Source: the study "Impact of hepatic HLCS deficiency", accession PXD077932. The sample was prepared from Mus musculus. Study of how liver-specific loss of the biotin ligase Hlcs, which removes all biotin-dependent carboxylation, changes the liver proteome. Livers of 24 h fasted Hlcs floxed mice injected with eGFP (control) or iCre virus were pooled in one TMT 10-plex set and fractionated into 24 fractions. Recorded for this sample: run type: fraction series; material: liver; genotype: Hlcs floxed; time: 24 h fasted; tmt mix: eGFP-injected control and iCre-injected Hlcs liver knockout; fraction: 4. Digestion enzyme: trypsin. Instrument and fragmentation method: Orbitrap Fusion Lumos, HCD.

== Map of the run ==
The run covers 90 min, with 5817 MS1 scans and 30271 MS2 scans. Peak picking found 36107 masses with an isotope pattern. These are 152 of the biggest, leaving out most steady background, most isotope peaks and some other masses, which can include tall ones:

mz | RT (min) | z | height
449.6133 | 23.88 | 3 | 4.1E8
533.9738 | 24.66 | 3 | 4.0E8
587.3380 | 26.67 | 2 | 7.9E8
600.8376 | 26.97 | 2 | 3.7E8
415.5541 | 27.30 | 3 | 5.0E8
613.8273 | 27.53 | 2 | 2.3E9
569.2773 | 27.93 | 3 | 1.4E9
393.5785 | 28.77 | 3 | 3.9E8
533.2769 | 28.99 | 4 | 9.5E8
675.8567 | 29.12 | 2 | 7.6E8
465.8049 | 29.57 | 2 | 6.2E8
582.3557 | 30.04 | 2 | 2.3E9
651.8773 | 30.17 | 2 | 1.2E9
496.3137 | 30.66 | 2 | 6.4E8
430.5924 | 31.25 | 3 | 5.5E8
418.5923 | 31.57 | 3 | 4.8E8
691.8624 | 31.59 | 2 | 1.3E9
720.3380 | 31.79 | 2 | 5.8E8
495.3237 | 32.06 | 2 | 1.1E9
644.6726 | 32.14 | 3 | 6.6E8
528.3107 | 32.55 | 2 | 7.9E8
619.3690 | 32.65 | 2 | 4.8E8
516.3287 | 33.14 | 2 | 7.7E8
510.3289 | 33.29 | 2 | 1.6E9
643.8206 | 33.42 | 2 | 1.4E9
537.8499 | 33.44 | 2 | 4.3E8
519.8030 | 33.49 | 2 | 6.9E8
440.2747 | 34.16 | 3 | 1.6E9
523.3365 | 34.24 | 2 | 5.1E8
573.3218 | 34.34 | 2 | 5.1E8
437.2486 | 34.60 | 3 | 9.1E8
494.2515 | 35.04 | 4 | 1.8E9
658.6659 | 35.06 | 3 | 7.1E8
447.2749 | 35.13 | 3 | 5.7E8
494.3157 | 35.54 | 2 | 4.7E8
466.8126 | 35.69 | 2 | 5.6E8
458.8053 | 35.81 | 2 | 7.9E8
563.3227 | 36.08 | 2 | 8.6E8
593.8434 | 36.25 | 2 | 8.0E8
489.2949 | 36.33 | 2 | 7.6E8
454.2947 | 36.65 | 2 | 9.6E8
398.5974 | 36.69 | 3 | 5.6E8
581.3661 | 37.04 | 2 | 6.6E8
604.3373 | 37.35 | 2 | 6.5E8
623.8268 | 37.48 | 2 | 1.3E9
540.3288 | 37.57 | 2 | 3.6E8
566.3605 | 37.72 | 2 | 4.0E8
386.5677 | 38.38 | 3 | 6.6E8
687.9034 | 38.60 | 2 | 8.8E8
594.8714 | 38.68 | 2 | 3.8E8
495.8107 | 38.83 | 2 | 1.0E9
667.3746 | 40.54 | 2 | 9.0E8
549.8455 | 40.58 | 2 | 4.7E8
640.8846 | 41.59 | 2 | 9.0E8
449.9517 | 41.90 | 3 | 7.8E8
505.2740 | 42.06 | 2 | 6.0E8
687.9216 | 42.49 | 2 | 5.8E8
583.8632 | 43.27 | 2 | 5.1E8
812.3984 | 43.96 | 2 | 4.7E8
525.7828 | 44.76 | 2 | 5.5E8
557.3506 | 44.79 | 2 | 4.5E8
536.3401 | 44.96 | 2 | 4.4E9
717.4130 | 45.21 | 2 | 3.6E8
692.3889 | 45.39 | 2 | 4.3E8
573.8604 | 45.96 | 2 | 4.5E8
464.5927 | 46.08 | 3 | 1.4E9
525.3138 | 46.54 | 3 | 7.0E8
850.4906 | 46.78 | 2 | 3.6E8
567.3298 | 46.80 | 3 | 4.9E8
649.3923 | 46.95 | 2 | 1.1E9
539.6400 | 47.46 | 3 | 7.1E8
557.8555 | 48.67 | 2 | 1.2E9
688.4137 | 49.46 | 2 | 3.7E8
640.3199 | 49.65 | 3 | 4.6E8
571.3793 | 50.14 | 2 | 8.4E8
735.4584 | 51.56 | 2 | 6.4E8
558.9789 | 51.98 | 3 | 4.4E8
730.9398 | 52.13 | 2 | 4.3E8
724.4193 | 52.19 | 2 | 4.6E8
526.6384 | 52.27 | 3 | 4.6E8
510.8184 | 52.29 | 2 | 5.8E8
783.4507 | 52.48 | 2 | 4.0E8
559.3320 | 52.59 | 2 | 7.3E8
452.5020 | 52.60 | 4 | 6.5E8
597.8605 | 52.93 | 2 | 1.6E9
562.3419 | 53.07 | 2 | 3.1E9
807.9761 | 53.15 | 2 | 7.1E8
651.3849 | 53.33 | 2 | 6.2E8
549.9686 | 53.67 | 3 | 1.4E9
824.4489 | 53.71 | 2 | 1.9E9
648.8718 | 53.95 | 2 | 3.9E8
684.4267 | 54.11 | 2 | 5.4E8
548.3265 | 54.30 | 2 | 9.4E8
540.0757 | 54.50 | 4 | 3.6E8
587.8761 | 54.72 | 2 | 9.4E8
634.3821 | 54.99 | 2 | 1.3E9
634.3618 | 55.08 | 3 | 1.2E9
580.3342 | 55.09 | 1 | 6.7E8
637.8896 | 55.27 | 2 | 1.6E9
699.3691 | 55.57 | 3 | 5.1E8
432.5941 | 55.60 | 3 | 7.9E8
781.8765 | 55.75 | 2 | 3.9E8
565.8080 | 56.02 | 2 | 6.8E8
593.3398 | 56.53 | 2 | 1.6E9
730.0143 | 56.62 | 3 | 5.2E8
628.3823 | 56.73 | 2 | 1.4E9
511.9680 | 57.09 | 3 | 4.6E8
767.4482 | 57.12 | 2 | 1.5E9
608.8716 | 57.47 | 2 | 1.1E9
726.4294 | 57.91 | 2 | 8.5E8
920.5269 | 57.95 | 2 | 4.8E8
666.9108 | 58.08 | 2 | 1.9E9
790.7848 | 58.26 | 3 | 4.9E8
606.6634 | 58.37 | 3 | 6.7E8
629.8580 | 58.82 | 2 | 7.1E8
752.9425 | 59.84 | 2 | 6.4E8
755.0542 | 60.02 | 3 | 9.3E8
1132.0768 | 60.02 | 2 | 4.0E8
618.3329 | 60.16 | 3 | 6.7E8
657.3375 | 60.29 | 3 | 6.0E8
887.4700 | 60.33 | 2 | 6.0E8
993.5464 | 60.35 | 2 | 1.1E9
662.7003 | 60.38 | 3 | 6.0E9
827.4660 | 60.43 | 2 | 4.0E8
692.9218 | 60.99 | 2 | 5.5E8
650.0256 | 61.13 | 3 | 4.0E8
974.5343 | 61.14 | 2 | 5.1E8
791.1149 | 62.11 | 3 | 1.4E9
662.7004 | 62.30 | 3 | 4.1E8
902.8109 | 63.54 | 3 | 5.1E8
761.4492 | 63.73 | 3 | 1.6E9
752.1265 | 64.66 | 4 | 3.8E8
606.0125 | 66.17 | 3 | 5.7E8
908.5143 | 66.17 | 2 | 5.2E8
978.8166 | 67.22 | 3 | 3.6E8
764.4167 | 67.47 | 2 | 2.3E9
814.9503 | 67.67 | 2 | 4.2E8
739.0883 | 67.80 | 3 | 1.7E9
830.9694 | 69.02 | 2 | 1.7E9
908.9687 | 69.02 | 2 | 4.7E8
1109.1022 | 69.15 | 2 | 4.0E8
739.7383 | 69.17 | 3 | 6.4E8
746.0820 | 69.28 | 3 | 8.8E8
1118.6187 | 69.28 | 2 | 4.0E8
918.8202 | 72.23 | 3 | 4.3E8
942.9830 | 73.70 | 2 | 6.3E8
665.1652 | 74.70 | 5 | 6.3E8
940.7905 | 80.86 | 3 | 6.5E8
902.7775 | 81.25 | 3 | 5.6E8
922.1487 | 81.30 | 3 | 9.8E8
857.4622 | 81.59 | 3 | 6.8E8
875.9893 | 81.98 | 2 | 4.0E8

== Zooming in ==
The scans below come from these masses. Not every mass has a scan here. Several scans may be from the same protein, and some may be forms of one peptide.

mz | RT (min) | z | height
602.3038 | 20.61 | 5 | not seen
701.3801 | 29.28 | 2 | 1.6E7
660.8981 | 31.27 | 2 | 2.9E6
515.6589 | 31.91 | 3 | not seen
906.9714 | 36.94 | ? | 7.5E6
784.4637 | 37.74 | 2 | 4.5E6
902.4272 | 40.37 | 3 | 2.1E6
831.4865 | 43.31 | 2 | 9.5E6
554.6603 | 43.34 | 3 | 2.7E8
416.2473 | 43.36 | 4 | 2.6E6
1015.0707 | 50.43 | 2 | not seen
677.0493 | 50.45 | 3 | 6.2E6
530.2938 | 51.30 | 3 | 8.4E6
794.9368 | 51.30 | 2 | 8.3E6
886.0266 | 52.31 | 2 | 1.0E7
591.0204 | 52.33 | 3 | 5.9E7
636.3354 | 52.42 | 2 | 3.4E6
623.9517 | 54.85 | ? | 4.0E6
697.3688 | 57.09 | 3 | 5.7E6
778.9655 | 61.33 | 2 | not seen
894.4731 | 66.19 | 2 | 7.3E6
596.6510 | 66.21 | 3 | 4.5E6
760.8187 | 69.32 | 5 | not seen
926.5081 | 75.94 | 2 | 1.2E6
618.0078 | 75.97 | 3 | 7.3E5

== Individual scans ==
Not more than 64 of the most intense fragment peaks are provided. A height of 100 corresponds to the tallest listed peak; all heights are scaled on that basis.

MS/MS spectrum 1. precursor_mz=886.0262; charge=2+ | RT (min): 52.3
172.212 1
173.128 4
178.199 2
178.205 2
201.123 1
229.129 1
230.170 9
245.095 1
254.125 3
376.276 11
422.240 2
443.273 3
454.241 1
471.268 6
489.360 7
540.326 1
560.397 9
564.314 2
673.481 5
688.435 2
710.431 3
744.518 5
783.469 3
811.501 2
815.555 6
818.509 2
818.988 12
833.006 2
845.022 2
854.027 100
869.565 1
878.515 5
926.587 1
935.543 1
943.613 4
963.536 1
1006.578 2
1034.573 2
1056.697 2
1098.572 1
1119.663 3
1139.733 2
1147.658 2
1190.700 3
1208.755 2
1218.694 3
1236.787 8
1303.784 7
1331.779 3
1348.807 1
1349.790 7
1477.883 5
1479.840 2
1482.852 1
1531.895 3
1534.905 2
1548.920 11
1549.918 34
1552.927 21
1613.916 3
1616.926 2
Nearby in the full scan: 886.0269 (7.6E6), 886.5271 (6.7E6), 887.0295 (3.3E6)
Proposed peptide: SINRPM[+15.9949]LQAAIALK[+229.1629] (good)
Matched peaks:
172.212 1 ?
173.128 4 a2+
178.199 2 ?
178.205 2 ?
201.123 1 b2+
229.129 1 ?
230.170 9 whole tag
245.095 1 ?
254.125 3 ?
376.276 11 y1+
422.240 2 ?
443.273 3 a4+
454.241 1 b4-NH3+
471.268 6 b4+
489.360 7 y2+
540.326 1 ?
560.397 9 y3+
564.314 2 ?
673.481 5 y4+
688.435 2 ?
710.431 3 ?
744.518 5 y5+
783.469 3 ?
811.501 2 ?
815.555 6 y6+
818.509 2 ?
818.988 12 ?
833.006 2 ?
845.022 2 ?
854.027 100 precursor-CH4SO++
869.565 1 ?
878.515 5 ?
926.587 1 y7-NH3+
935.543 1 ?
943.613 4 y7+
963.536 1 b9-CH4SO+
1006.578 2 ?
1034.573 2 b10-CH4SO+
1056.697 2 y8+
1098.572 1 b10+
1119.663 3 ?
1139.733 2 y9-CH4SO+
1147.658 2 b11-CH4SO+
1190.700 3 ?
1208.755 2 ?
1218.694 3 b12-CH4SO+
1236.787 8 y10-CH4SO+
1303.784 7 ?
1331.779 3 b13-CH4SO+
1348.807 1 ?
1349.790 7 ?
1477.883 5 ?
1479.840 2 ?
1482.852 1 ?
1531.895 3 ?
1534.905 2 ?
1548.920 11 ?
1549.918 34 ?
1552.927 21 ?
1613.916 3 ?
1616.926 2 ?

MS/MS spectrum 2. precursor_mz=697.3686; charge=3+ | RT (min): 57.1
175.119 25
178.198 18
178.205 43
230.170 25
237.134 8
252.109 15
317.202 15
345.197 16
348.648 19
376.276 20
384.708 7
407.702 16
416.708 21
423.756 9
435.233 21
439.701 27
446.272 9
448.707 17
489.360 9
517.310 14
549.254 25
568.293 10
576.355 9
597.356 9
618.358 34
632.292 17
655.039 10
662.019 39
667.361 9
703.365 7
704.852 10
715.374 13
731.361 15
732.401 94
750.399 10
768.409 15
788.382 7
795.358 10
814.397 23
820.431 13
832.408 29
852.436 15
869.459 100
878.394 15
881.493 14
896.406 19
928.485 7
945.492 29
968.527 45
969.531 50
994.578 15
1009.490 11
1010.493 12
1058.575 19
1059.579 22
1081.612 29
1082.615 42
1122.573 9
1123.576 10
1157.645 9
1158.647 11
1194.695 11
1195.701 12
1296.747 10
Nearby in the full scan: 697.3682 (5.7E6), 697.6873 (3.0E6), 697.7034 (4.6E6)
Proposed peptide: [+229.1629]-DM[+15.9949]GM[+15.9949]VTILVHNTASALR (firm)
Matched peaks:
175.119 25 y1+
178.198 18 ?
178.205 43 ?
230.170 25 whole tag
237.134 8 internal-VH
252.109 15 internal-HN
317.202 15 a1+
345.197 16 b1+
348.648 19 ?
376.276 20 ?
384.708 7 ?
407.702 16 ?
416.708 21 ?
423.756 9 ?
435.233 21 y8++
439.701 27 ?
446.272 9 y4+
448.707 17 ?
489.360 9 ?
517.310 14 y5+
549.254 25 b3+
568.293 10 ?
576.355 9 ?
597.356 9 ?
618.358 34 y6+
632.292 17 b4-CH4SO+
655.039 10 ?
662.019 39 ?
667.361 9 ?
703.365 7 ?
704.852 10 ?
715.374 13 y7-NH3+
731.361 15 b5-CH4SO+
732.401 94 y7+
750.399 10 ?
768.409 15 ?
788.382 7 ?
795.358 10 b5+
814.397 23 b13-NH3++
820.431 13 ?
832.408 29 b6-CH4SO+
852.436 15 y8-NH3+
869.459 100 y8+
878.394 15 b6-H2O+
881.493 14 ?
896.406 19 b6+
928.485 7 ?
945.492 29 b7-CH4SO+
968.527 45 y9+
969.531 50 y9+ isotope
994.578 15 ?
1009.490 11 b7+
1010.493 12 b7+ isotope
1058.575 19 b8-CH4SO+
1059.579 22 b8-CH4SO+ isotope
1081.612 29 y10+
1082.615 42 ?
1122.573 9 b8+
1123.576 10 b8+ isotope
1157.645 9 b9-CH4SO+
1158.647 11 b9-CH4SO+ isotope
1194.695 11 y11+
1195.701 12 y11+ isotope
1296.747 10 ?

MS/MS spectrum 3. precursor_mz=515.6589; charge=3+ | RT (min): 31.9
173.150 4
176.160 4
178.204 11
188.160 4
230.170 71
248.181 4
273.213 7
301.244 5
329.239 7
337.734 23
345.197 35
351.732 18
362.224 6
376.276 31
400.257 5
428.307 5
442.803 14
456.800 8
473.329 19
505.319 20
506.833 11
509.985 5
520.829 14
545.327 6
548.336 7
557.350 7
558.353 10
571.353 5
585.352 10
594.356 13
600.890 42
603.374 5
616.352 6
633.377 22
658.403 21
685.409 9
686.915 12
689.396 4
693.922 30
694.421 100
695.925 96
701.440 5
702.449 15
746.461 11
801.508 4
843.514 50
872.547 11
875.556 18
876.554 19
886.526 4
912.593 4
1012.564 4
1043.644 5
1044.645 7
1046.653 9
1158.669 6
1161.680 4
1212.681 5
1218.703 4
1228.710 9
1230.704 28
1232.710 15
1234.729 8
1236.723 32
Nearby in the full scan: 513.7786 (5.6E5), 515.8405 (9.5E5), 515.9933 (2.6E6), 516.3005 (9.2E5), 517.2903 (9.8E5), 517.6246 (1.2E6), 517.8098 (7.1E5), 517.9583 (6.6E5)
Proposed peptide: [+229.1629]-DK[+229.1629]PLQEK[+229.1629] (firm)
Matched peaks:
173.150 4 ?
176.160 4 ?
178.204 11 ?
188.160 4 ?
230.170 71 whole tag
248.181 4 ?
273.213 7 ?
301.244 5 ?
329.239 7 ?
337.734 23 ?
345.197 35 b1+
351.732 18 b2++
362.224 6 ?
376.276 31 y1+
400.257 5 b3++
428.307 5 ?
442.803 14 ?
456.800 8 b4++
473.329 19 ?
505.319 20 y2+
506.833 11 ?
509.985 5 precursor-NH3+++
520.829 14 b5++
545.327 6 ?
548.336 7 ?
557.350 7 ?
558.353 10 ?
571.353 5 ?
585.352 10 b6++
594.356 13 ?
600.890 42 y6++
603.374 5 ?
616.352 6 y3-NH3+
633.377 22 y3+
658.403 21 ?
685.409 9 ?
686.915 12 ?
689.396 4 ?
693.922 30 ?
694.421 100 ?
695.925 96 ?
701.440 5 ?
702.449 15 b2+
746.461 11 y4+
801.508 4 ?
843.514 50 y5+
872.547 11 ?
875.556 18 ?
876.554 19 ?
886.526 4 ?
912.593 4 b4+
1012.564 4 ?
1043.644 5 ?
1044.645 7 ?
1046.653 9 ?
1158.669 6 ?
1161.680 4 ?
1212.681 5 ?
1218.703 4 ?
1228.710 9 ?
1230.704 28 ?
1232.710 15 ?
1234.729 8 ?
1236.723 32 ?

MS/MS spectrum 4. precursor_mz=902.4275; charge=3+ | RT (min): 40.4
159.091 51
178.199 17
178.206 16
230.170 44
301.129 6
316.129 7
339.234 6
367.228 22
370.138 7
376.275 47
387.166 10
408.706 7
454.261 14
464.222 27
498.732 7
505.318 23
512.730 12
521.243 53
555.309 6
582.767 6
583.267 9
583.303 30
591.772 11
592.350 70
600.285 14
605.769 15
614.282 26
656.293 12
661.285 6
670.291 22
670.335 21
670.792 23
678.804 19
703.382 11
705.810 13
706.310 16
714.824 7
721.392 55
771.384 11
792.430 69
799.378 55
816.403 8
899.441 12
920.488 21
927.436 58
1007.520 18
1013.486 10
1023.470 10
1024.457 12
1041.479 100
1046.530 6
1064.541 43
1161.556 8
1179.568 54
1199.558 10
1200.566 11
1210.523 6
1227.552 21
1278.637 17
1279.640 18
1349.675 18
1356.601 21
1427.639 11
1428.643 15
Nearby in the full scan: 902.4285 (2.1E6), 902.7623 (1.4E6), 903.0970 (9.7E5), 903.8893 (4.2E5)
Proposed peptide: [+229.1629]-HSESEQNWEAVDGSQAESEK[+229.1629] (firm)
Matched peaks:
159.091 51 imm. W
178.199 17 ?
178.206 16 ?
230.170 44 whole tag
301.129 6 internal-NW
316.129 7 internal-WE
339.234 6 a1+
367.228 22 b1+
370.138 7 ?
376.275 47 y1+
387.166 10 internal-WEA
408.706 7 ?
454.261 14 b2+
464.222 27 b6++
498.732 7 ?
505.318 23 y2+
512.730 12 b7-NH3++
521.243 53 b7++
555.309 6 a3+
582.767 6 ?
583.267 9 ?
583.303 30 b3+
591.772 11 ?
592.350 70 y3+
600.285 14 ?
605.769 15 b8-NH3++
614.282 26 b8++
656.293 12 ?
661.285 6 ?
670.291 22 b9-NH3++
670.335 21 b4+
670.792 23 b9-NH3++ isotope
678.804 19 b9++
703.382 11 y4-H2O+
705.810 13 b10-NH3++
706.310 16 b10-NH3++ isotope
714.824 7 ?
721.392 55 y4+
771.384 11 a5+
792.430 69 y5+
799.378 55 b5+
816.403 8 ?
899.441 12 a6+
920.488 21 y6+
927.436 58 b6+
1007.520 18 y7+
1013.486 10 a7+
1023.470 10 b7-H2O+
1024.457 12 b7-NH3+
1041.479 100 b7+
1046.530 6 y8-H2O+
1064.541 43 y8+
1161.556 8 y9-H2O+
1179.568 54 y9+
1199.558 10 a8+
1200.566 11 a8+ isotope
1210.523 6 b8-NH3+
1227.552 21 b8+
1278.637 17 y10+
1279.640 18 y10+ isotope
1349.675 18 y11+
1356.601 21 b9+
1427.639 11 b10+
1428.643 15 b10+ isotope

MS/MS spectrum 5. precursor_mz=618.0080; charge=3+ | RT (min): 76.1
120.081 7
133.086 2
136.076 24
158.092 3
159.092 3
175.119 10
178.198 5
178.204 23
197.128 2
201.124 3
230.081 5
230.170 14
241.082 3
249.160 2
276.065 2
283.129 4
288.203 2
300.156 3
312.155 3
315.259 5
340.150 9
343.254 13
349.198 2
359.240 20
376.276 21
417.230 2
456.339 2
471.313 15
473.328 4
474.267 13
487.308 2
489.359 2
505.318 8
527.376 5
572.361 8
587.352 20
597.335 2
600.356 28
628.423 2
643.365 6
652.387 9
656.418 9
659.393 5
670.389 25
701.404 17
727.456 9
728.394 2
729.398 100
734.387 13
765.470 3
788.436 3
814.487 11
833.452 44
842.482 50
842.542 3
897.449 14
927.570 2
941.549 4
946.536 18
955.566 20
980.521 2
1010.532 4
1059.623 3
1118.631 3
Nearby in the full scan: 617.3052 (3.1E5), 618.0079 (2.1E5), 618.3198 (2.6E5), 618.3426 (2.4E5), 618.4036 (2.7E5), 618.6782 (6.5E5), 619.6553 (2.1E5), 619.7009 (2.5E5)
Proposed peptide: [+229.1629]-IQEEILYM[+15.9949]LDALR (firm)
Matched peaks:
120.081 7 ?
133.086 2 ?
136.076 24 imm. Y
158.092 3 y1-NH3+
159.092 3 ?
175.119 10 y1+
178.198 5 ?
178.204 23 ?
197.128 2 ?
201.124 3 ?
230.081 5 ?
230.170 14 whole tag
241.082 3 ?
249.160 2 ?
276.065 2 ?
283.129 4 ?
288.203 2 y2+
300.156 3 internal-LDA
312.155 3 ?
315.259 5 a1+
340.150 9 ?
343.254 13 b1+
349.198 2 ?
359.240 20 y3+
376.276 21 ?
417.230 2 ?
456.339 2 ?
471.313 15 b2+
473.328 4 ?
474.267 13 y4+
487.308 2 ?
489.359 2 ?
505.318 8 ?
527.376 5 ?
572.361 8 a3+
587.352 20 y5+
597.335 2 ?
600.356 28 b3+
628.423 2 ?
643.365 6 ?
652.387 9 ?
656.418 9 ?
659.393 5 ?
670.389 25 y6-CH4SO+
701.404 17 a4+
727.456 9 ?
728.394 2 ?
729.398 100 b4+
734.387 13 y6+
765.470 3 ?
788.436 3 ?
814.487 11 a5+
833.452 44 y7-CH4SO+
842.482 50 b5+
842.542 3 ?
897.449 14 y7+
927.570 2 a6+
941.549 4 ?
946.536 18 y8-CH4SO+
955.566 20 b6+
980.521 2 ?
1010.532 4 y8+
1059.623 3 y9-CH4SO+
1118.631 3 b7+

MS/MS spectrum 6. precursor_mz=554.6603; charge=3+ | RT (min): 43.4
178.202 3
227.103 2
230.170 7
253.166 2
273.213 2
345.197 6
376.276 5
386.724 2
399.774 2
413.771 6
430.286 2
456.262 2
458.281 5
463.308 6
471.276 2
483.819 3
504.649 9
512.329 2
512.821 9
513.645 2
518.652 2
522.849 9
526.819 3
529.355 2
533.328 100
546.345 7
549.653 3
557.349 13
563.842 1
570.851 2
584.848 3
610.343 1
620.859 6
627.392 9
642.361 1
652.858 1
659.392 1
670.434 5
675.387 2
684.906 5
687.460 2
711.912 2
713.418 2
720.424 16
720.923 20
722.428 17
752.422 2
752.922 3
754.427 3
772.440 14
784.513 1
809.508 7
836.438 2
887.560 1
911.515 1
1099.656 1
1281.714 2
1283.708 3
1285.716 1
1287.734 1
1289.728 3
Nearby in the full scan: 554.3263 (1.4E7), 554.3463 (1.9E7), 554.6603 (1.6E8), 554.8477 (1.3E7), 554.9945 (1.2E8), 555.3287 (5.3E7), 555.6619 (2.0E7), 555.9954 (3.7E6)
Proposed peptide: [+229.1629]-DIVLRPEM[+15.9949]SK[+229.1629] (firm)
Matched peaks:
178.202 3 ?
227.103 2 ?
230.170 7 whole tag
253.166 2 ?
273.213 2 ?
345.197 6 b1+
376.276 5 y1+
386.724 2 ?
399.774 2 ?
413.771 6 b5++
430.286 2 a2+
456.262 2 ?
458.281 5 b2+
463.308 6 y2+
471.276 2 ?
483.819 3 ?
504.649 9 ?
512.329 2 ?
512.821 9 ?
513.645 2 ?
518.652 2 ?
522.849 9 ?
526.819 3 b7++
529.355 2 a3+
533.328 100 precursor-CH4SO+++
546.345 7 y3-CH4SO+
549.653 3 ?
557.349 13 b3+
563.842 1 ?
570.851 2 ?
584.848 3 ?
610.343 1 y3+
620.859 6 ?
627.392 9 y9-CH4SO++
642.361 1 ?
652.858 1 ?
659.392 1 y9++
670.434 5 b4+
675.387 2 y4-CH4SO+
684.906 5 ?
687.460 2 ?
711.912 2 ?
713.418 2 ?
720.424 16 ?
720.923 20 ?
722.428 17 ?
752.422 2 ?
752.922 3 ?
754.427 3 ?
772.440 14 y5-CH4SO+
784.513 1 ?
809.508 7 b5-NH3+
836.438 2 y5+
887.560 1 ?
911.515 1 ?
1099.656 1 ?
1281.714 2 ?
1283.708 3 ?
1285.716 1 ?
1287.734 1 ?
1289.728 3 ?

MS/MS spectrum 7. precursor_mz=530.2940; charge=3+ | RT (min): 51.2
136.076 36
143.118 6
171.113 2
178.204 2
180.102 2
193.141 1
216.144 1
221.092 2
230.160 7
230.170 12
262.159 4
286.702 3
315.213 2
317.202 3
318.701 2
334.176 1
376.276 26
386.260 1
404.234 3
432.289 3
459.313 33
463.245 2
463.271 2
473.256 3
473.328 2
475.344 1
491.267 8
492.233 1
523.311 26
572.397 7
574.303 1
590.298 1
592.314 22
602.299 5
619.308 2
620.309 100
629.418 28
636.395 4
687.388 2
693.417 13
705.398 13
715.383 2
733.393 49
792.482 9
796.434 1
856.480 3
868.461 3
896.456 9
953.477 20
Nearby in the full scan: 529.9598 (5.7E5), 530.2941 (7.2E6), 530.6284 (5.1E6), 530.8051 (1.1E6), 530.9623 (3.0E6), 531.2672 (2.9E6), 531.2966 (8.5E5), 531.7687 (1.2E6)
Proposed peptide: [+229.1629]-SSSEIYGLM[+15.9949]K[+229.1629] (firm)
Matched peaks:
136.076 36 imm. Y
143.118 6 internal-GL-CO
171.113 2 internal-GL
178.204 2 ?
180.102 2 ?
193.141 1 ?
216.144 1 ?
221.092 2 internal-YG
230.160 7 y2-CH4SO++
230.170 12 whole tag
262.159 4 y2++
286.702 3 y3-CH4SO++
315.213 2 ?
317.202 3 b1+
318.701 2 y3++
334.176 1 internal-IYG
376.276 26 y1+
386.260 1 ?
404.234 3 b2+
432.289 3 ?
459.313 33 y2-CH4SO+
463.245 2 ?
463.271 2 a3+
473.256 3 b3-H2O+
473.328 2 ?
475.344 1 ?
491.267 8 b3+
492.233 1 ?
523.311 26 y2+
572.397 7 y3-CH4SO+
574.303 1 ?
590.298 1 ?
592.314 22 a4+
602.299 5 b4-H2O+
619.308 2 ?
620.309 100 b4+
629.418 28 y4-CH4SO+
636.395 4 y3+
687.388 2 ?
693.417 13 y4+
705.398 13 a5+
715.383 2 b5-H2O+
733.393 49 b5+
792.482 9 y5-CH4SO+
796.434 1 ?
856.480 3 y5+
868.461 3 a6+
896.456 9 b6+
953.477 20 b7+

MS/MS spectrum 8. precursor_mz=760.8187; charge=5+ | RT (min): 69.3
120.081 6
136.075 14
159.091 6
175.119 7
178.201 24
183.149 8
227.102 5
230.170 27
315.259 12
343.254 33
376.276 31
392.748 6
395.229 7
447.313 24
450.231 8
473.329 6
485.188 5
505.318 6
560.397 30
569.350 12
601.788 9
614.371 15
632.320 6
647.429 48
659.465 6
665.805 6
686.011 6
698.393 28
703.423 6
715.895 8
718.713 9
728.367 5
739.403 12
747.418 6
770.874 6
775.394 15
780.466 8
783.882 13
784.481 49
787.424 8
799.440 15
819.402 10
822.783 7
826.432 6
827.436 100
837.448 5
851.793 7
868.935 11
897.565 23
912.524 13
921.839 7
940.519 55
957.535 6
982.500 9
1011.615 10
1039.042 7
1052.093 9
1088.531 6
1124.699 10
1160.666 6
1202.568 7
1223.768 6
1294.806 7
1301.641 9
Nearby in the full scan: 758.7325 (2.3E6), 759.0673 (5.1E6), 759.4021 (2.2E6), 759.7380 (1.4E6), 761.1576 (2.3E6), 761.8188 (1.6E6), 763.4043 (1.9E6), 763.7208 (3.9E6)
Proposed peptide: [+229.1629]-IPEEELPPISPEHSVEEVHQAVLNLHSIAK[+229.1629] (firm)
Matched peaks:
120.081 6 ?
136.075 14 ?
159.091 6 ?
175.119 7 ?
178.201 24 ?
183.149 8 ?
227.102 5 internal-PE
230.170 27 whole tag
315.259 12 a1+
343.254 33 b1+
376.276 31 y1+
392.748 6 y5++
395.229 7 internal-PPIS
447.313 24 y2+
450.231 8 ?
473.329 6 ?
485.188 5 internal-PEEE
505.318 6 ?
560.397 30 y3+
569.350 12 b3+
601.788 9 ?
614.371 15 ?
632.320 6 ?
647.429 48 y4+
659.465 6 ?
665.805 6 ?
686.011 6 ?
698.393 28 b4+
703.423 6 y11-NH3++
715.895 8 ?
718.713 9 ?
728.367 5 ?
739.403 12 ?
747.418 6 y18+++
770.874 6 ?
775.394 15 ?
780.466 8 y12++
783.882 13 ?
784.481 49 y5+
787.424 8 ?
799.440 15 a5+
819.402 10 ?
822.783 7 y20+++
826.432 6 ?
827.436 100 b5+
837.448 5 ?
851.793 7 y21+++
868.935 11 ?
897.565 23 y6+
912.524 13 a6+
921.839 7 y23+++
940.519 55 b6+
957.535 6 ?
982.500 9 ?
1011.615 10 y7+
1039.042 7 ?
1052.093 9 y17++
1088.531 6 ?
1124.699 10 y8+
1160.666 6 ?
1202.568 7 ?
1223.768 6 y9+
1294.806 7 y10+
1301.641 9 ?

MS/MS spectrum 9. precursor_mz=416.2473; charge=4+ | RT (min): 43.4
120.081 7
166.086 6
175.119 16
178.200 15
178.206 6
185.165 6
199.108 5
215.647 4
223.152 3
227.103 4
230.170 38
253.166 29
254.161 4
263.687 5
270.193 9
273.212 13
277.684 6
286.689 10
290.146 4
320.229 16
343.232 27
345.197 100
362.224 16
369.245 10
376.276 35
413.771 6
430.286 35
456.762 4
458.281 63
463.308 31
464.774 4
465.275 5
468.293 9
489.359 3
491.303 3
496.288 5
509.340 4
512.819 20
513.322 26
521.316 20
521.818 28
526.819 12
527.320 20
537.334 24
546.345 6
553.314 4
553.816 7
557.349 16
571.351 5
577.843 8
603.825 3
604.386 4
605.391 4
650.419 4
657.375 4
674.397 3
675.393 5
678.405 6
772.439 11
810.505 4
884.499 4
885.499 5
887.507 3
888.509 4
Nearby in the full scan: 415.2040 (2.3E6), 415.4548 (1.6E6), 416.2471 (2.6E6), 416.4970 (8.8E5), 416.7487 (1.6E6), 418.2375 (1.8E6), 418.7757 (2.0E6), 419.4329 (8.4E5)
The same neutral mass as scan 6, in a different charge state and at about the same time. Recurring here: scan 6's b1+, b2+, b3+, b5++, b7++, y1+ and y2+.
Proposed peptide: [+229.1629]-DIVLRPEM[+15.9949]SK[+229.1629] (firm)
Matched peaks:
120.081 7 ?
166.086 6 ?
175.119 16 ?
178.200 15 ?
178.206 6 ?
185.165 6 ?
199.108 5 ?
215.647 4 ?
223.152 3 y2-H2O++
227.103 4 ?
230.170 38 whole tag
253.166 29 ?
254.161 4 ?
263.687 5 ?
270.193 9 ?
273.212 13 ?
277.684 6 ?
286.689 10 ?
290.146 4 ?
320.229 16 ?
343.232 27 ?
345.197 100 b1+
362.224 16 ?
369.245 10 ?
376.276 35 y1+
413.771 6 b5++
430.286 35 a2+
456.762 4 ?
458.281 63 b2+
463.308 31 y2+
464.774 4 ?
465.275 5 ?
468.293 9 ?
489.359 3 ?
491.303 3 ?
496.288 5 internal-LRPE
509.340 4 ?
512.819 20 ?
513.322 26 ?
521.316 20 y7-CH4SO++
521.818 28 ?
526.819 12 b7++
527.320 20 ?
537.334 24 ?
546.345 6 y3-CH4SO+
553.314 4 y7++
553.816 7 ?
557.349 16 b3+
571.351 5 ?
577.843 8 ?
603.825 3 ?
604.386 4 ?
605.391 4 ?
650.419 4 ?
657.375 4 ?
674.397 3 ?
675.393 5 ?
678.405 6 ?
772.439 11 y5-CH4SO+
810.505 4 ?
884.499 4 ?
885.499 5 ?
887.507 3 ?
888.509 4 ?

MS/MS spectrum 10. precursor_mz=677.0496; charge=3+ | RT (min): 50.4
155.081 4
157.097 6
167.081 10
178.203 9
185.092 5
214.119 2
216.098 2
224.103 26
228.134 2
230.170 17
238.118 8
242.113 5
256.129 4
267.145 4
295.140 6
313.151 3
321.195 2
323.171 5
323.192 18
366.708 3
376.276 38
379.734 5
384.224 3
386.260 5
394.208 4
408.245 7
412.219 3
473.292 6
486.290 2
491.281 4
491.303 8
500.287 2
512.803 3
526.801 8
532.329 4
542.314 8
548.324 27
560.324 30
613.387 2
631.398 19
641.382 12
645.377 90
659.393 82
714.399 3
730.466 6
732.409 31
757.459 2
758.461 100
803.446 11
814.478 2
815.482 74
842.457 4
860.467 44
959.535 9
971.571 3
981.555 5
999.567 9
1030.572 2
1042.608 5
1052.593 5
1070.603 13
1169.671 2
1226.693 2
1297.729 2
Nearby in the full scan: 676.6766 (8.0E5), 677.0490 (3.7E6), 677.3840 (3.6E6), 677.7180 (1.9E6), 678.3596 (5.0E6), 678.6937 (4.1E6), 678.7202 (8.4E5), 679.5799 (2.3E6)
Proposed peptide: [+229.1629]-GVSSVVGPSAVGASPGDK[+229.1629] (firm)
Matched peaks:
155.081 4 internal-GP
157.097 6 internal-VG
167.081 10 internal-PS-H2O
178.203 9 ?
185.092 5 internal-PS
214.119 2 ?
216.098 2 internal-GAS
224.103 26 internal-GPS-H2O
228.134 2 internal-AVG
230.170 17 whole tag
238.118 8 internal-PSA-H2O
242.113 5 internal-GPS
256.129 4 internal-PSA
267.145 4 ?
295.140 6 ?
313.151 3 internal-GPSA
321.195 2 ?
323.171 5 ?
323.192 18 y4++
366.708 3 y5++
376.276 38 y1+
379.734 5 ?
384.224 3 ?
386.260 5 b2+
394.208 4 ?
408.245 7 ?
412.219 3 internal-PSAVG
473.292 6 b3+
486.290 2 ?
491.281 4 ?
491.303 8 y2+
500.287 2 ?
512.803 3 ?
526.801 8 ?
532.329 4 a4+
542.314 8 b4-H2O+
548.324 27 y3+
560.324 30 b4+
613.387 2 ?
631.398 19 a5+
641.382 12 b5-H2O+
645.377 90 y4+
659.393 82 b5+
714.399 3 y5-H2O+
730.466 6 a6+
732.409 31 y5+
757.459 2 ?
758.461 100 b6+
803.446 11 y6+
814.478 2 ?
815.482 74 b7+
842.457 4 y7-H2O+
860.467 44 y7+
959.535 9 y8+
971.571 3 a9+
981.555 5 b9-H2O+
999.567 9 b9+
1030.572 2 y9+
1042.608 5 a10+
1052.593 5 b10-H2O+
1070.603 13 b10+
1169.671 2 b11+
1226.693 2 b12+
1297.729 2 b13+

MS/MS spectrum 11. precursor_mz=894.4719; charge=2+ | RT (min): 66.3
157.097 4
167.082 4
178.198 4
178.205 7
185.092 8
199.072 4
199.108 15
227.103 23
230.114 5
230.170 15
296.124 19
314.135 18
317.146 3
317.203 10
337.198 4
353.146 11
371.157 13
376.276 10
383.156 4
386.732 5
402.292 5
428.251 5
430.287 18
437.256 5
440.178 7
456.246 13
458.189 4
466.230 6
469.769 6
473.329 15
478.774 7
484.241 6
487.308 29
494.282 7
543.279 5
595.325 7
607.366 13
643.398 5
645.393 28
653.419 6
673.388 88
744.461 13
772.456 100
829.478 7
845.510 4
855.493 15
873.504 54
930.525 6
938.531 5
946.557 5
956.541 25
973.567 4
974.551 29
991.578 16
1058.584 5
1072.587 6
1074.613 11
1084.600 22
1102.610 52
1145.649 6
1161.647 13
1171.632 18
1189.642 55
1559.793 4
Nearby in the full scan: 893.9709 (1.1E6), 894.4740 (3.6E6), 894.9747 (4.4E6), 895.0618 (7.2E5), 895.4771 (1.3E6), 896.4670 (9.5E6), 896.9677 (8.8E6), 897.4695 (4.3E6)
Proposed peptide: [+229.1629]-SIGWVTTQSPESGIP (firm)
Matched peaks:
157.097 4 internal-SP-CO
167.082 4 internal-SP-H2O
178.198 4 ?
178.205 7 ?
185.092 8 internal-SP
199.072 4 ?
199.108 15 internal-PE-CO
227.103 23 internal-PE
230.114 5 internal-TQ
230.170 15 whole tag
296.124 19 internal-SPE-H2O
314.135 18 internal-SPE
317.146 3 internal-TQS
317.203 10 b1+
337.198 4 ?
353.146 11 ?
371.157 13 internal-PESG
376.276 10 ?
383.156 4 ?
386.732 5 ?
402.292 5 a2+
428.251 5 ?
430.287 18 b2+
437.256 5 ?
440.178 7 ?
456.246 13 ?
458.189 4 ?
466.230 6 ?
469.769 6 ?
473.329 15 ?
478.774 7 ?
484.241 6 y5-H2O+
487.308 29 b3+
494.282 7 ?
543.279 5 ?
595.325 7 ?
607.366 13 ?
643.398 5 ?
645.393 28 a4+
653.419 6 ?
673.388 88 b4+
744.461 13 a5+
772.456 100 b5+
829.478 7 ?
845.510 4 a6+
855.493 15 b6-H2O+
873.504 54 b6+
930.525 6 ?
938.531 5 ?
946.557 5 a7+
956.541 25 b7-H2O+
973.567 4 ?
974.551 29 b7+
991.578 16 ?
1058.584 5 ?
1072.587 6 ?
1074.613 11 a8+
1084.600 22 b8-H2O+
1102.610 52 b8+
1145.649 6 ?
1161.647 13 a9+
1171.632 18 b9-H2O+
1189.642 55 b9+
1559.793 4 b13+

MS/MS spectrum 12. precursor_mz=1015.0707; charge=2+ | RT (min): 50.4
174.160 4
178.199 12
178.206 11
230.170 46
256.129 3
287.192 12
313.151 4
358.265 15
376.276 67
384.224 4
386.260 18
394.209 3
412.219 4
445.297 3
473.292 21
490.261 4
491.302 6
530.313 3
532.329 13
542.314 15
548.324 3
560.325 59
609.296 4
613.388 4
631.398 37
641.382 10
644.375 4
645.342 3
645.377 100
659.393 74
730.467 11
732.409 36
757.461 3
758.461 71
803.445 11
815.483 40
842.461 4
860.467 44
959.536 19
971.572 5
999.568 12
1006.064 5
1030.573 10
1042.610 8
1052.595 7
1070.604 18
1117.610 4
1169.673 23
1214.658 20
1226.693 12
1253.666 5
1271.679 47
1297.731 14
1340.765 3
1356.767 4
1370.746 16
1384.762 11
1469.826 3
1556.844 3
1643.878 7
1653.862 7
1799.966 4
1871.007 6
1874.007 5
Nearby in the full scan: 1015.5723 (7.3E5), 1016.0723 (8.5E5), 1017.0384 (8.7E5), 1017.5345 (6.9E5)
Same neutral mass as scan 10, at another charge and at about the same time. The peaks in common include scan 10's y2+, y3+, y4+, y5+, y6+, y7+, y8+ and y9+.
Proposed peptide: [+229.1629]-GVSSVVGPSAVGASPGDK[+229.1629] (firm)
Matched peaks:
174.160 4 ?
178.199 12 ?
178.206 11 ?
230.170 46 whole tag
256.129 3 internal-PSA
287.192 12 b1+
313.151 4 internal-GPSA
358.265 15 a2+
376.276 67 y1+
384.224 4 ?
386.260 18 b2+
394.209 3 ?
412.219 4 internal-PSAVG
445.297 3 a3+
473.292 21 b3+
490.261 4 ?
491.302 6 y2+
530.313 3 y3-H2O+
532.329 13 a4+
542.314 15 b4-H2O+
548.324 3 y3+
560.325 59 b4+
609.296 4 ?
613.388 4 ?
631.398 37 a5+
641.382 10 b5-H2O+
644.375 4 ?
645.342 3 ?
645.377 100 y4+
659.393 74 b5+
730.467 11 a6+
732.409 36 y5+
757.461 3 ?
758.461 71 b6+
803.445 11 y6+
815.483 40 b7+
842.461 4 y7-H2O+
860.467 44 y7+
959.536 19 y8+
971.572 5 a9+
999.568 12 b9+
1006.064 5 precursor-H2O++
1030.573 10 y9+
1042.610 8 a10+
1052.595 7 b10-H2O+
1070.604 18 b10+
1117.610 4 y10+
1169.673 23 b11+
1214.658 20 y11+
1226.693 12 b12+
1253.666 5 y12-H2O+
1271.679 47 y12+
1297.731 14 b13+
1340.765 3 ?
1356.767 4 a14+
1370.746 16 y13+
1384.762 11 b14+
1469.826 3 y14+
1556.844 3 y15+
1643.878 7 y16+
1653.862 7 b17+
1799.966 4 ?
1871.007 6 ?
1874.007 5 ?

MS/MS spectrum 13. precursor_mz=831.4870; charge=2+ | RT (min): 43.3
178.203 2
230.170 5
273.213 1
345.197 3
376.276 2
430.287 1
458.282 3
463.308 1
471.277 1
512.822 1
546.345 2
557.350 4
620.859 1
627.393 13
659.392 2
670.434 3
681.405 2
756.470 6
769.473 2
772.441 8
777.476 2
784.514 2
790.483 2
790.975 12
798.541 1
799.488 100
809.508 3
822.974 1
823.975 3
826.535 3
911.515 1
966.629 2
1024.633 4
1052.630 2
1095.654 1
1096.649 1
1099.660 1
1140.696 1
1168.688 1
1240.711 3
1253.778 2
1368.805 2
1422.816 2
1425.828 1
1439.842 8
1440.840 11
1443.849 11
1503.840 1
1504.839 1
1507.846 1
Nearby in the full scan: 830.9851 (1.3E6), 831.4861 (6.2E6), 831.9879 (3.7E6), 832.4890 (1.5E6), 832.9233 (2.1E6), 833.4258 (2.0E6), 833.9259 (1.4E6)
Same neutral mass as scan 6, at another charge and at about the same time. Shared peaks include scan 6's b1+, b2+, b3+, b4+, y1+, y2+ and y9++.
Proposed peptide: [+229.1629]-DIVLRPEM[+15.9949]SK[+229.1629] (good)
Matched peaks:
178.203 2 ?
230.170 5 whole tag
273.213 1 ?
345.197 3 b1+
376.276 2 y1+
430.287 1 a2+
458.282 3 b2+
463.308 1 y2+
471.277 1 ?
512.822 1 ?
546.345 2 y3-CH4SO+
557.350 4 b3+
620.859 1 ?
627.393 13 y9-CH4SO++
659.392 2 y9++
670.434 3 b4+
681.405 2 ?
756.470 6 ?
769.473 2 ?
772.441 8 y5-CH4SO+
777.476 2 ?
784.514 2 ?
790.483 2 ?
790.975 12 ?
798.541 1 a5+
799.488 100 precursor-CH4SO++
809.508 3 b5-NH3+
822.974 1 precursor-NH3++
823.975 3 ?
826.535 3 b5+
911.515 1 ?
966.629 2 ?
1024.633 4 a7+
1052.630 2 b7+
1095.654 1 ?
1096.649 1 ?
1099.660 1 ?
1140.696 1 y8-CH4SO+
1168.688 1 ?
1240.711 3 ?
1253.778 2 y9-CH4SO+
1368.805 2 ?
1422.816 2 ?
1425.828 1 ?
1439.842 8 ?
1440.840 11 ?
1443.849 11 ?
1503.840 1 ?
1504.839 1 ?
1507.846 1 ?

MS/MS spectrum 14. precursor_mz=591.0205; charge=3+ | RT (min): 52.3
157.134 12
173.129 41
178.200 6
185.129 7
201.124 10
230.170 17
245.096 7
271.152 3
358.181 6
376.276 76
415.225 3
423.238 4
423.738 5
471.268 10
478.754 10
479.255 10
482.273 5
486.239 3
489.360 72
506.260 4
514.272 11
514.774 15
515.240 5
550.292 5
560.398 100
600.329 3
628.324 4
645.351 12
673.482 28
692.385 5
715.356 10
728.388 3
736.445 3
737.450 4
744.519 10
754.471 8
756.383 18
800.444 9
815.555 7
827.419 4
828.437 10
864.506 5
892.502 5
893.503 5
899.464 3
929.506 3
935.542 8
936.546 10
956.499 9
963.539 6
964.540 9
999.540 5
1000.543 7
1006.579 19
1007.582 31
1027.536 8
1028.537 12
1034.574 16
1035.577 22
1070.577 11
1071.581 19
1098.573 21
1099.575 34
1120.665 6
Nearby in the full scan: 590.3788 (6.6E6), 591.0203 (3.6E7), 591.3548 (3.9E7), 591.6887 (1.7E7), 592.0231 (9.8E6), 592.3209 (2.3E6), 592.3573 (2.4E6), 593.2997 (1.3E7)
Same neutral mass as scan 1, at another charge and at about the same time. Recurring here: that scan's b4+, b10+, y1+, y2+, y3+, y4+, y5+ and y6+.
Proposed peptide: SINRPM[+15.9949]LQAAIALK[+229.1629] (firm)
Matched peaks:
157.134 12 internal-AI-CO
173.129 41 a2+
178.200 6 ?
185.129 7 internal-AI
201.124 10 b2+
230.170 17 whole tag
245.096 7 internal-PM[+15.9949]
271.152 3 internal-NR
358.181 6 b6++
376.276 76 y1+
415.225 3 ?
423.238 4 ?
423.738 5 ?
471.268 10 b4+
478.754 10 b8++
479.255 10 b8++ isotope
482.273 5 ?
486.239 3 internal-PM[+15.9949]LQ
489.360 72 y2+
506.260 4 ?
514.272 11 b9++
514.774 15 ?
515.240 5 internal-NRPM[+15.9949]
550.292 5 ?
560.398 100 y3+
600.329 3 ?
628.324 4 ?
645.351 12 ?
673.482 28 y4+
692.385 5 ?
715.356 10 b6+
728.388 3 ?
736.445 3 ?
737.450 4 ?
744.519 10 y5+
754.471 8 ?
756.383 18 ?
800.444 9 a7+
815.555 7 y6+
827.419 4 ?
828.437 10 b7+
864.506 5 ?
892.502 5 b8-CH4SO+
893.503 5 b8-CH4SO+ isotope
899.464 3 ?
929.506 3 ?
935.542 8 ?
936.546 10 ?
956.499 9 b8+
963.539 6 b9-CH4SO+
964.540 9 ?
999.540 5 a9+
1000.543 7 ?
1006.579 19 ?
1007.582 31 ?
1027.536 8 b9+
1028.537 12 ?
1034.574 16 b10-CH4SO+
1035.577 22 ?
1070.577 11 a10+
1071.581 19 ?
1098.573 21 b10+
1099.575 34 ?
1120.665 6 ?

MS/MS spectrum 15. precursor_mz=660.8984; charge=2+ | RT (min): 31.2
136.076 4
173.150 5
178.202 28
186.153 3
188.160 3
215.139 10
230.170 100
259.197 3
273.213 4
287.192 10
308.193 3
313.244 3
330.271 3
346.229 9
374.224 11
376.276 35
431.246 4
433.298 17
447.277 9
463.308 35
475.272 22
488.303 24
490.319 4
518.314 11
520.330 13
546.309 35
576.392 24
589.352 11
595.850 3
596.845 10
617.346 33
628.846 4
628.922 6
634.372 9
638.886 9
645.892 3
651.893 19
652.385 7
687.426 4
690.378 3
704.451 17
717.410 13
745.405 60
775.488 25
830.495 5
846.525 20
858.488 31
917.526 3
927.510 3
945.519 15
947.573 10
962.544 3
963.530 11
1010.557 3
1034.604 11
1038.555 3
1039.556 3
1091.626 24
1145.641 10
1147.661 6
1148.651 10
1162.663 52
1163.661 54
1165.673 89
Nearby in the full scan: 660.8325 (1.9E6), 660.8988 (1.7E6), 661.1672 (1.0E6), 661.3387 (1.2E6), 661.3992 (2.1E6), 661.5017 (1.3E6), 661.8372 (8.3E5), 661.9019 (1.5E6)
Proposed peptide: [+229.1629]-GSTAAQLSK[+229.1629] (firm)
Matched peaks:
136.076 4 ?
173.150 5 ?
178.202 28 ?
186.153 3 ?
188.160 3 ?
215.139 10 ?
230.170 100 whole tag
259.197 3 a1+
273.213 4 ?
287.192 10 b1+
308.193 3 ?
313.244 3 ?
330.271 3 ?
346.229 9 a2+
374.224 11 b2+
376.276 35 y1+
431.246 4 ?
433.298 17 ?
447.277 9 a3+
463.308 35 y2+
475.272 22 b3+
488.303 24 ?
490.319 4 ?
518.314 11 a4+
520.330 13 ?
546.309 35 b4+
576.392 24 y3+
589.352 11 a5+
595.850 3 ?
596.845 10 ?
617.346 33 b5+
628.846 4 ?
628.922 6 ?
634.372 9 ?
638.886 9 ?
645.892 3 ?
651.893 19 precursor-H2O++
652.385 7 precursor-NH3++
687.426 4 y4-NH3+
690.378 3 ?
704.451 17 y4+
717.410 13 a6+
745.405 60 b6+
775.488 25 y5+
830.495 5 a7+
846.525 20 y6+
858.488 31 b7+
917.526 3 a8+
927.510 3 b8-H2O+
945.519 15 b8+
947.573 10 y7+
962.544 3 ?
963.530 11 ?
1010.557 3 ?
1034.604 11 y8+
1038.555 3 ?
1039.556 3 ?
1091.626 24 ?
1145.641 10 ?
1147.661 6 ?
1148.651 10 ?
1162.663 52 ?
1163.661 54 ?
1165.673 89 ?

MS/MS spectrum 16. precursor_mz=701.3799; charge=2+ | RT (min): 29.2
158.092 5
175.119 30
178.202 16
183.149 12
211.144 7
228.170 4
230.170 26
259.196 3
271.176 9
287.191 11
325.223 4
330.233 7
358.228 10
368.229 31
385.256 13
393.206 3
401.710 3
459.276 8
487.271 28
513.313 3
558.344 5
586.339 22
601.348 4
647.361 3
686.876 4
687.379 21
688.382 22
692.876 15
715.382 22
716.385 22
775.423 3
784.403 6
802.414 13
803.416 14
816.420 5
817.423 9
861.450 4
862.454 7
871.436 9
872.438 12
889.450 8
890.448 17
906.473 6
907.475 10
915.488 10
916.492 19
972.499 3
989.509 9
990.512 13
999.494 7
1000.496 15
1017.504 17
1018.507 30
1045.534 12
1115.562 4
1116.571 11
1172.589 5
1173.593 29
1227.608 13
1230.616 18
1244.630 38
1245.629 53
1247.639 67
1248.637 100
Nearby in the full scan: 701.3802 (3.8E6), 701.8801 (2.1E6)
Proposed peptide: [+229.1629]-GAEVESSQPLR (firm)
Matched peaks:
158.092 5 y1-NH3+
175.119 30 y1+
178.202 16 ?
183.149 12 ?
211.144 7 ?
228.170 4 ?
230.170 26 whole tag
259.196 3 a1+
271.176 9 y2-NH3+
287.191 11 b1+
325.223 4 ?
330.233 7 a2+
358.228 10 b2+
368.229 31 y3-NH3+
385.256 13 y3+
393.206 3 ?
401.710 3 ?
459.276 8 a3+
487.271 28 b3+
513.313 3 y4+
558.344 5 a4+
586.339 22 b4+
601.348 4 ?
647.361 3 ?
686.876 4 ?
687.379 21 y6+
688.382 22 ?
692.876 15 ?
715.382 22 b5+
716.385 22 ?
775.423 3 ?
784.403 6 b6-H2O+
802.414 13 b6+
803.416 14 b6+ isotope
816.420 5 y7+
817.423 9 ?
861.450 4 a7+
862.454 7 ?
871.436 9 b7-H2O+
872.438 12 ?
889.450 8 b7+
890.448 17 ?
906.473 6 ?
907.475 10 ?
915.488 10 y8+
916.492 19 ?
972.499 3 ?
989.509 9 a8+
990.512 13 ?
999.494 7 b8-H2O+
1000.496 15 ?
1017.504 17 b8+
1018.507 30 ?
1045.534 12 ?
1115.562 4 y10+
1116.571 11 ?
1172.589 5 ?
1173.593 29 ?
1227.608 13 ?
1230.616 18 ?
1244.630 38 ?
1245.629 53 ?
1247.639 67 ?
1248.637 100 ?

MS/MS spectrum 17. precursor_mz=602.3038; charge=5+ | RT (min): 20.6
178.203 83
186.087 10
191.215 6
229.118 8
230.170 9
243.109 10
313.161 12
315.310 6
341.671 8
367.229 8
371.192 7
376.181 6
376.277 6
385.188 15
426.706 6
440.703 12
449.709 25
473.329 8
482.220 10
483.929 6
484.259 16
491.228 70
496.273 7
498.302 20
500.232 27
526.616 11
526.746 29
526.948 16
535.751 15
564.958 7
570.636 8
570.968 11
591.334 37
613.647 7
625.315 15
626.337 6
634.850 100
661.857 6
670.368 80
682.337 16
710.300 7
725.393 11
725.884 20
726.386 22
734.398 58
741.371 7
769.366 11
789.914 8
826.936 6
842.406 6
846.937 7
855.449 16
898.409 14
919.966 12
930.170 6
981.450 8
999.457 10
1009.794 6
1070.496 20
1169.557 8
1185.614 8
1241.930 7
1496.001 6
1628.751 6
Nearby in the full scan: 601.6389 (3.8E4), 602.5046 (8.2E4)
Proposed peptide: [+229.1629]-HEEGSETAVEGGQQASGEHQTRPK[+229.1629] (firm)
Matched peaks:
178.203 83 ?
186.087 10 internal-GQ
191.215 6 ?
229.118 8 internal-VE
230.170 9 whole tag
243.109 10 internal-GGQ
313.161 12 b3++
315.310 6 ?
341.671 8 b4++
367.229 8 b1+
371.192 7 ?
376.181 6 b5-H2O++
376.277 6 y1+
385.188 15 b5++
426.706 6 ?
440.703 12 b6-H2O++
449.709 25 b6++
473.329 8 y2+
482.220 10 ?
483.929 6 ?
484.259 16 ?
491.228 70 b7-H2O++
496.273 7 b2+
498.302 20 y6++
500.232 27 b7++
526.616 11 ?
526.746 29 b8-H2O++
526.948 16 ?
535.751 15 b8++
564.958 7 ?
570.636 8 y14+++
570.968 11 y14+++ isotope
591.334 37 y8++
613.647 7 y15+++
625.315 15 b3+
626.337 6 y9-NH3++
634.850 100 y9++
661.857 6 y10-NH3++
670.368 80 y10++
682.337 16 b4+
710.300 7 ?
725.393 11 y11-H2O++
725.884 20 y11-NH3++
726.386 22 y11-NH3++ isotope
734.398 58 y11++
741.371 7 a5+
769.366 11 b5+
789.914 8 y12-NH3++
826.936 6 y13++
842.406 6 ?
846.937 7 y14-NH3++
855.449 16 y14++
898.409 14 b6+
919.966 12 y15++
930.170 6 ?
981.450 8 b7-H2O+
999.457 10 b7+
1009.794 6 ?
1070.496 20 b8+
1169.557 8 b9+
1185.614 8 ?
1241.930 7 ?
1496.001 6 ?
1628.751 6 ?

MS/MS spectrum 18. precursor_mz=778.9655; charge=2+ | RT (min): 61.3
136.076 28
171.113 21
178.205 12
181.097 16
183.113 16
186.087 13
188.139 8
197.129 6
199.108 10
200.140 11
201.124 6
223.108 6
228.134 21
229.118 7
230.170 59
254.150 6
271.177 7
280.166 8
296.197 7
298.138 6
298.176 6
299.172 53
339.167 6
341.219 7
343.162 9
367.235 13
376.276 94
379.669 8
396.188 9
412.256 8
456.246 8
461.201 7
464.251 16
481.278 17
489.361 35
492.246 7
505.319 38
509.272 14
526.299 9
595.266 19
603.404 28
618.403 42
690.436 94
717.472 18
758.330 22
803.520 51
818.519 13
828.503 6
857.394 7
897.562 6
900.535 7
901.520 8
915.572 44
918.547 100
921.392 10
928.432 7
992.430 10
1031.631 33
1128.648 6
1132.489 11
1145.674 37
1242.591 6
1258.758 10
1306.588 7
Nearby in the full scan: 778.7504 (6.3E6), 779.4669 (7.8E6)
Proposed peptide: LGQLNIDISNIK[+229.1629] (firm)
Matched peaks:
136.076 28 ?
171.113 21 b2+
178.205 12 ?
181.097 16 ?
183.113 16 internal-IS-H2O
186.087 13 internal-GQ
188.139 8 ?
197.129 6 ?
199.108 10 ?
200.140 11 internal-LN-CO
201.124 6 internal-IS
223.108 6 ?
228.134 21 internal-LN
229.118 7 internal-ID
230.170 59 whole tag
254.150 6 ?
271.177 7 a3+
280.166 8 ?
296.197 7 ?
298.138 6 ?
298.176 6 ?
299.172 53 b3+
339.167 6 ?
341.219 7 internal-LNI
343.162 9 internal-NID
367.235 13 ?
376.276 94 y1+
379.669 8 ?
396.188 9 ?
412.256 8 b4+
456.246 8 internal-LNID
461.201 7 ?
464.251 16 ?
481.278 17 ?
489.361 35 y2+
492.246 7 ?
505.319 38 ?
509.272 14 b5-NH3+
526.299 9 b5+
595.266 19 ?
603.404 28 y3+
618.403 42 ?
690.436 94 y4+
717.472 18 ?
758.330 22 ?
803.520 51 y5+
818.519 13 ?
828.503 6 ?
857.394 7 ?
897.562 6 ?
900.535 7 y6-H2O+
901.520 8 y6-NH3+
915.572 44 ?
918.547 100 y6+
921.392 10 ?
928.432 7 ?
992.430 10 ?
1031.631 33 y7+
1128.648 6 y8-NH3+
1132.489 11 ?
1145.674 37 y8+
1242.591 6 ?
1258.758 10 y9+
1306.588 7 ?

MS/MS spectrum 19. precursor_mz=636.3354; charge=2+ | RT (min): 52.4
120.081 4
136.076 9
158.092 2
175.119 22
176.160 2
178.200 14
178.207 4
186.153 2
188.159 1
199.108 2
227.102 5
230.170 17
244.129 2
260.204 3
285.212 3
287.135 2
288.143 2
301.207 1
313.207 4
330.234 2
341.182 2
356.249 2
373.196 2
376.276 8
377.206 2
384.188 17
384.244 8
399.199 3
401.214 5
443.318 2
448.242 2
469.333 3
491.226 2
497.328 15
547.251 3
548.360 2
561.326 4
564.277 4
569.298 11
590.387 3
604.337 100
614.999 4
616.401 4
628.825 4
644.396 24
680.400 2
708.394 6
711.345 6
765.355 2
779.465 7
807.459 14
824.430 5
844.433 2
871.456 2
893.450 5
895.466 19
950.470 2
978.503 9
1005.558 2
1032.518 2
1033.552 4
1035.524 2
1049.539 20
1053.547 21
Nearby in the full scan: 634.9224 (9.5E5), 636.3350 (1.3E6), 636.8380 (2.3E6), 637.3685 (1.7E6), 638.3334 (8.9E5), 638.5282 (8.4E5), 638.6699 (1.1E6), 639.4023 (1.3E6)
Proposed peptide: [+229.1629]-M[+15.9949]ALFYPER (firm)
Matched peaks:
120.081 4 imm. F
136.076 9 imm. Y
158.092 2 y1-NH3+
175.119 22 y1+
176.160 2 ?
178.200 14 ?
178.207 4 ?
186.153 2 ?
188.159 1 ?
199.108 2 ?
227.102 5 ?
230.170 17 whole tag
244.129 2 ?
260.204 3 ?
285.212 3 ?
287.135 2 y2-NH3+
288.143 2 ?
301.207 1 ?
313.207 4 ?
330.234 2 ?
341.182 2 ?
356.249 2 ?
373.196 2 ?
376.276 8 ?
377.206 2 b1+
384.188 17 y3-NH3+
384.244 8 b2-CH4SO+
399.199 3 ?
401.214 5 y3+
443.318 2 ?
448.242 2 b2+
469.333 3 ?
491.226 2 ?
497.328 15 b3-CH4SO+
547.251 3 y4-NH3+
548.360 2 ?
561.326 4 b3+
564.277 4 y4+
569.298 11 ?
590.387 3 ?
604.337 100 precursor-CH4SO++
614.999 4 ?
616.401 4 ?
628.825 4 ?
644.396 24 b4-CH4SO+
680.400 2 a4+
708.394 6 b4+
711.345 6 y5+
765.355 2 ?
779.465 7 ?
807.459 14 b5-CH4SO+
824.430 5 y6+
844.433 2 ?
871.456 2 b5+
893.450 5 ?
895.466 19 y7+
950.470 2 ?
978.503 9 ?
1005.558 2 ?
1032.518 2 ?
1033.552 4 b7-CH4SO+
1035.524 2 ?
1049.539 20 ?
1053.547 21 ?

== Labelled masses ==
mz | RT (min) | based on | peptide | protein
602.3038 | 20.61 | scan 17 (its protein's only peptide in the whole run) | [+229.1629]-HEEGSETAVEGGQQASGEHQTRPK[+229.1629] | Arhgap6 (rests on one peptide)
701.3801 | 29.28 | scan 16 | [+229.1629]-GAEVESSQPLR | Igf2r
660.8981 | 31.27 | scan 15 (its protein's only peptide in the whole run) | [+229.1629]-GSTAAQLSK[+229.1629] | Serpinb1a (or a close relative) (rests on one peptide)
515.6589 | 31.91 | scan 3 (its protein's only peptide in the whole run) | [+229.1629]-DK[+229.1629]PLQEK[+229.1629] | Cyp51a1 (rests on one peptide)
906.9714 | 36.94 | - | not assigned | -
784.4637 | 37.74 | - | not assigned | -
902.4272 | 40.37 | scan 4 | [+229.1629]-HSESEQNWEAVDGSQAESEK[+229.1629] | Igf2r
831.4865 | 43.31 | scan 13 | [+229.1629]-DIVLRPEM[+15.9949]SK[+229.1629] | Ephx2
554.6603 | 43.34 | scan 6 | [+229.1629]-DIVLRPEM[+15.9949]SK[+229.1629] | Ephx2
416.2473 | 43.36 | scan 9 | [+229.1629]-DIVLRPEM[+15.9949]SK[+229.1629] | Ephx2
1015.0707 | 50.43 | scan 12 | [+229.1629]-GVSSVVGPSAVGASPGDK[+229.1629] | Dis3l2
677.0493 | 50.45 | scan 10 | [+229.1629]-GVSSVVGPSAVGASPGDK[+229.1629] | Dis3l2
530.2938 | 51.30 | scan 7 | [+229.1629]-SSSEIYGLM[+15.9949]K[+229.1629] | Gk
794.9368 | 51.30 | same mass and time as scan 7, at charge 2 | [+229.1629]-SSSEIYGLM[+15.9949]K[+229.1629] | Gk
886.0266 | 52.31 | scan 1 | SINRPM[+15.9949]LQAAIALK[+229.1629] | Ephx2
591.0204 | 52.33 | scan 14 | SINRPM[+15.9949]LQAAIALK[+229.1629] | Ephx2
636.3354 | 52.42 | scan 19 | [+229.1629]-M[+15.9949]ALFYPER | Ephx2
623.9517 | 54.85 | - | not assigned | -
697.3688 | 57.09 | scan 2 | [+229.1629]-DM[+15.9949]GM[+15.9949]VTILVHNTASALR | Ephx2
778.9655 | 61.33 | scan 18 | LGQLNIDISNIK[+229.1629] | Gk
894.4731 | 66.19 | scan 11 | [+229.1629]-SIGWVTTQSPESGIP | a variant or close relative of Gk
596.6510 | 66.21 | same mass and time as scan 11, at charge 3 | [+229.1629]-SIGWVTTQSPESGIP | a variant or close relative of Gk
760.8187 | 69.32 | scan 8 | [+229.1629]-IPEEELPPISPEHSVEEVHQAVLNLHSIAK[+229.1629] | Dis3l2
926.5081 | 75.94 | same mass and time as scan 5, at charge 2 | [+229.1629]-IQEEILYM[+15.9949]LDALR | Cyp2c70
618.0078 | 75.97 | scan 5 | [+229.1629]-IQEEILYM[+15.9949]LDALR | Cyp2c70

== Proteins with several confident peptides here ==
- Scans 1, 2, 6, 9, 13, 14 and 19: 4 peptides of Bifunctional epoxide hydrolase 2 (Ephx2, P34914). These scans cover residues 100-113, 195-211, 342-349 and 495-504 of its 554 residues.
- Scans 4 and 16: 2 peptides of Cation-independent mannose-6-phosphate receptor (Igf2r, Q07113). These scans cover residues 487-506 and 2418-2428 of its 2483 residues.
- Scans 7, 11 and 18: 3 peptides of Glycerol kinase (Gk, Q64516) or of its close relatives.
- Scans 8, 10 and 12: 2 peptides of DIS3-like exonuclease 2 (Dis3l2, Q8CI75). These scans cover residues 18-35 and 506-535 of its 870 residues.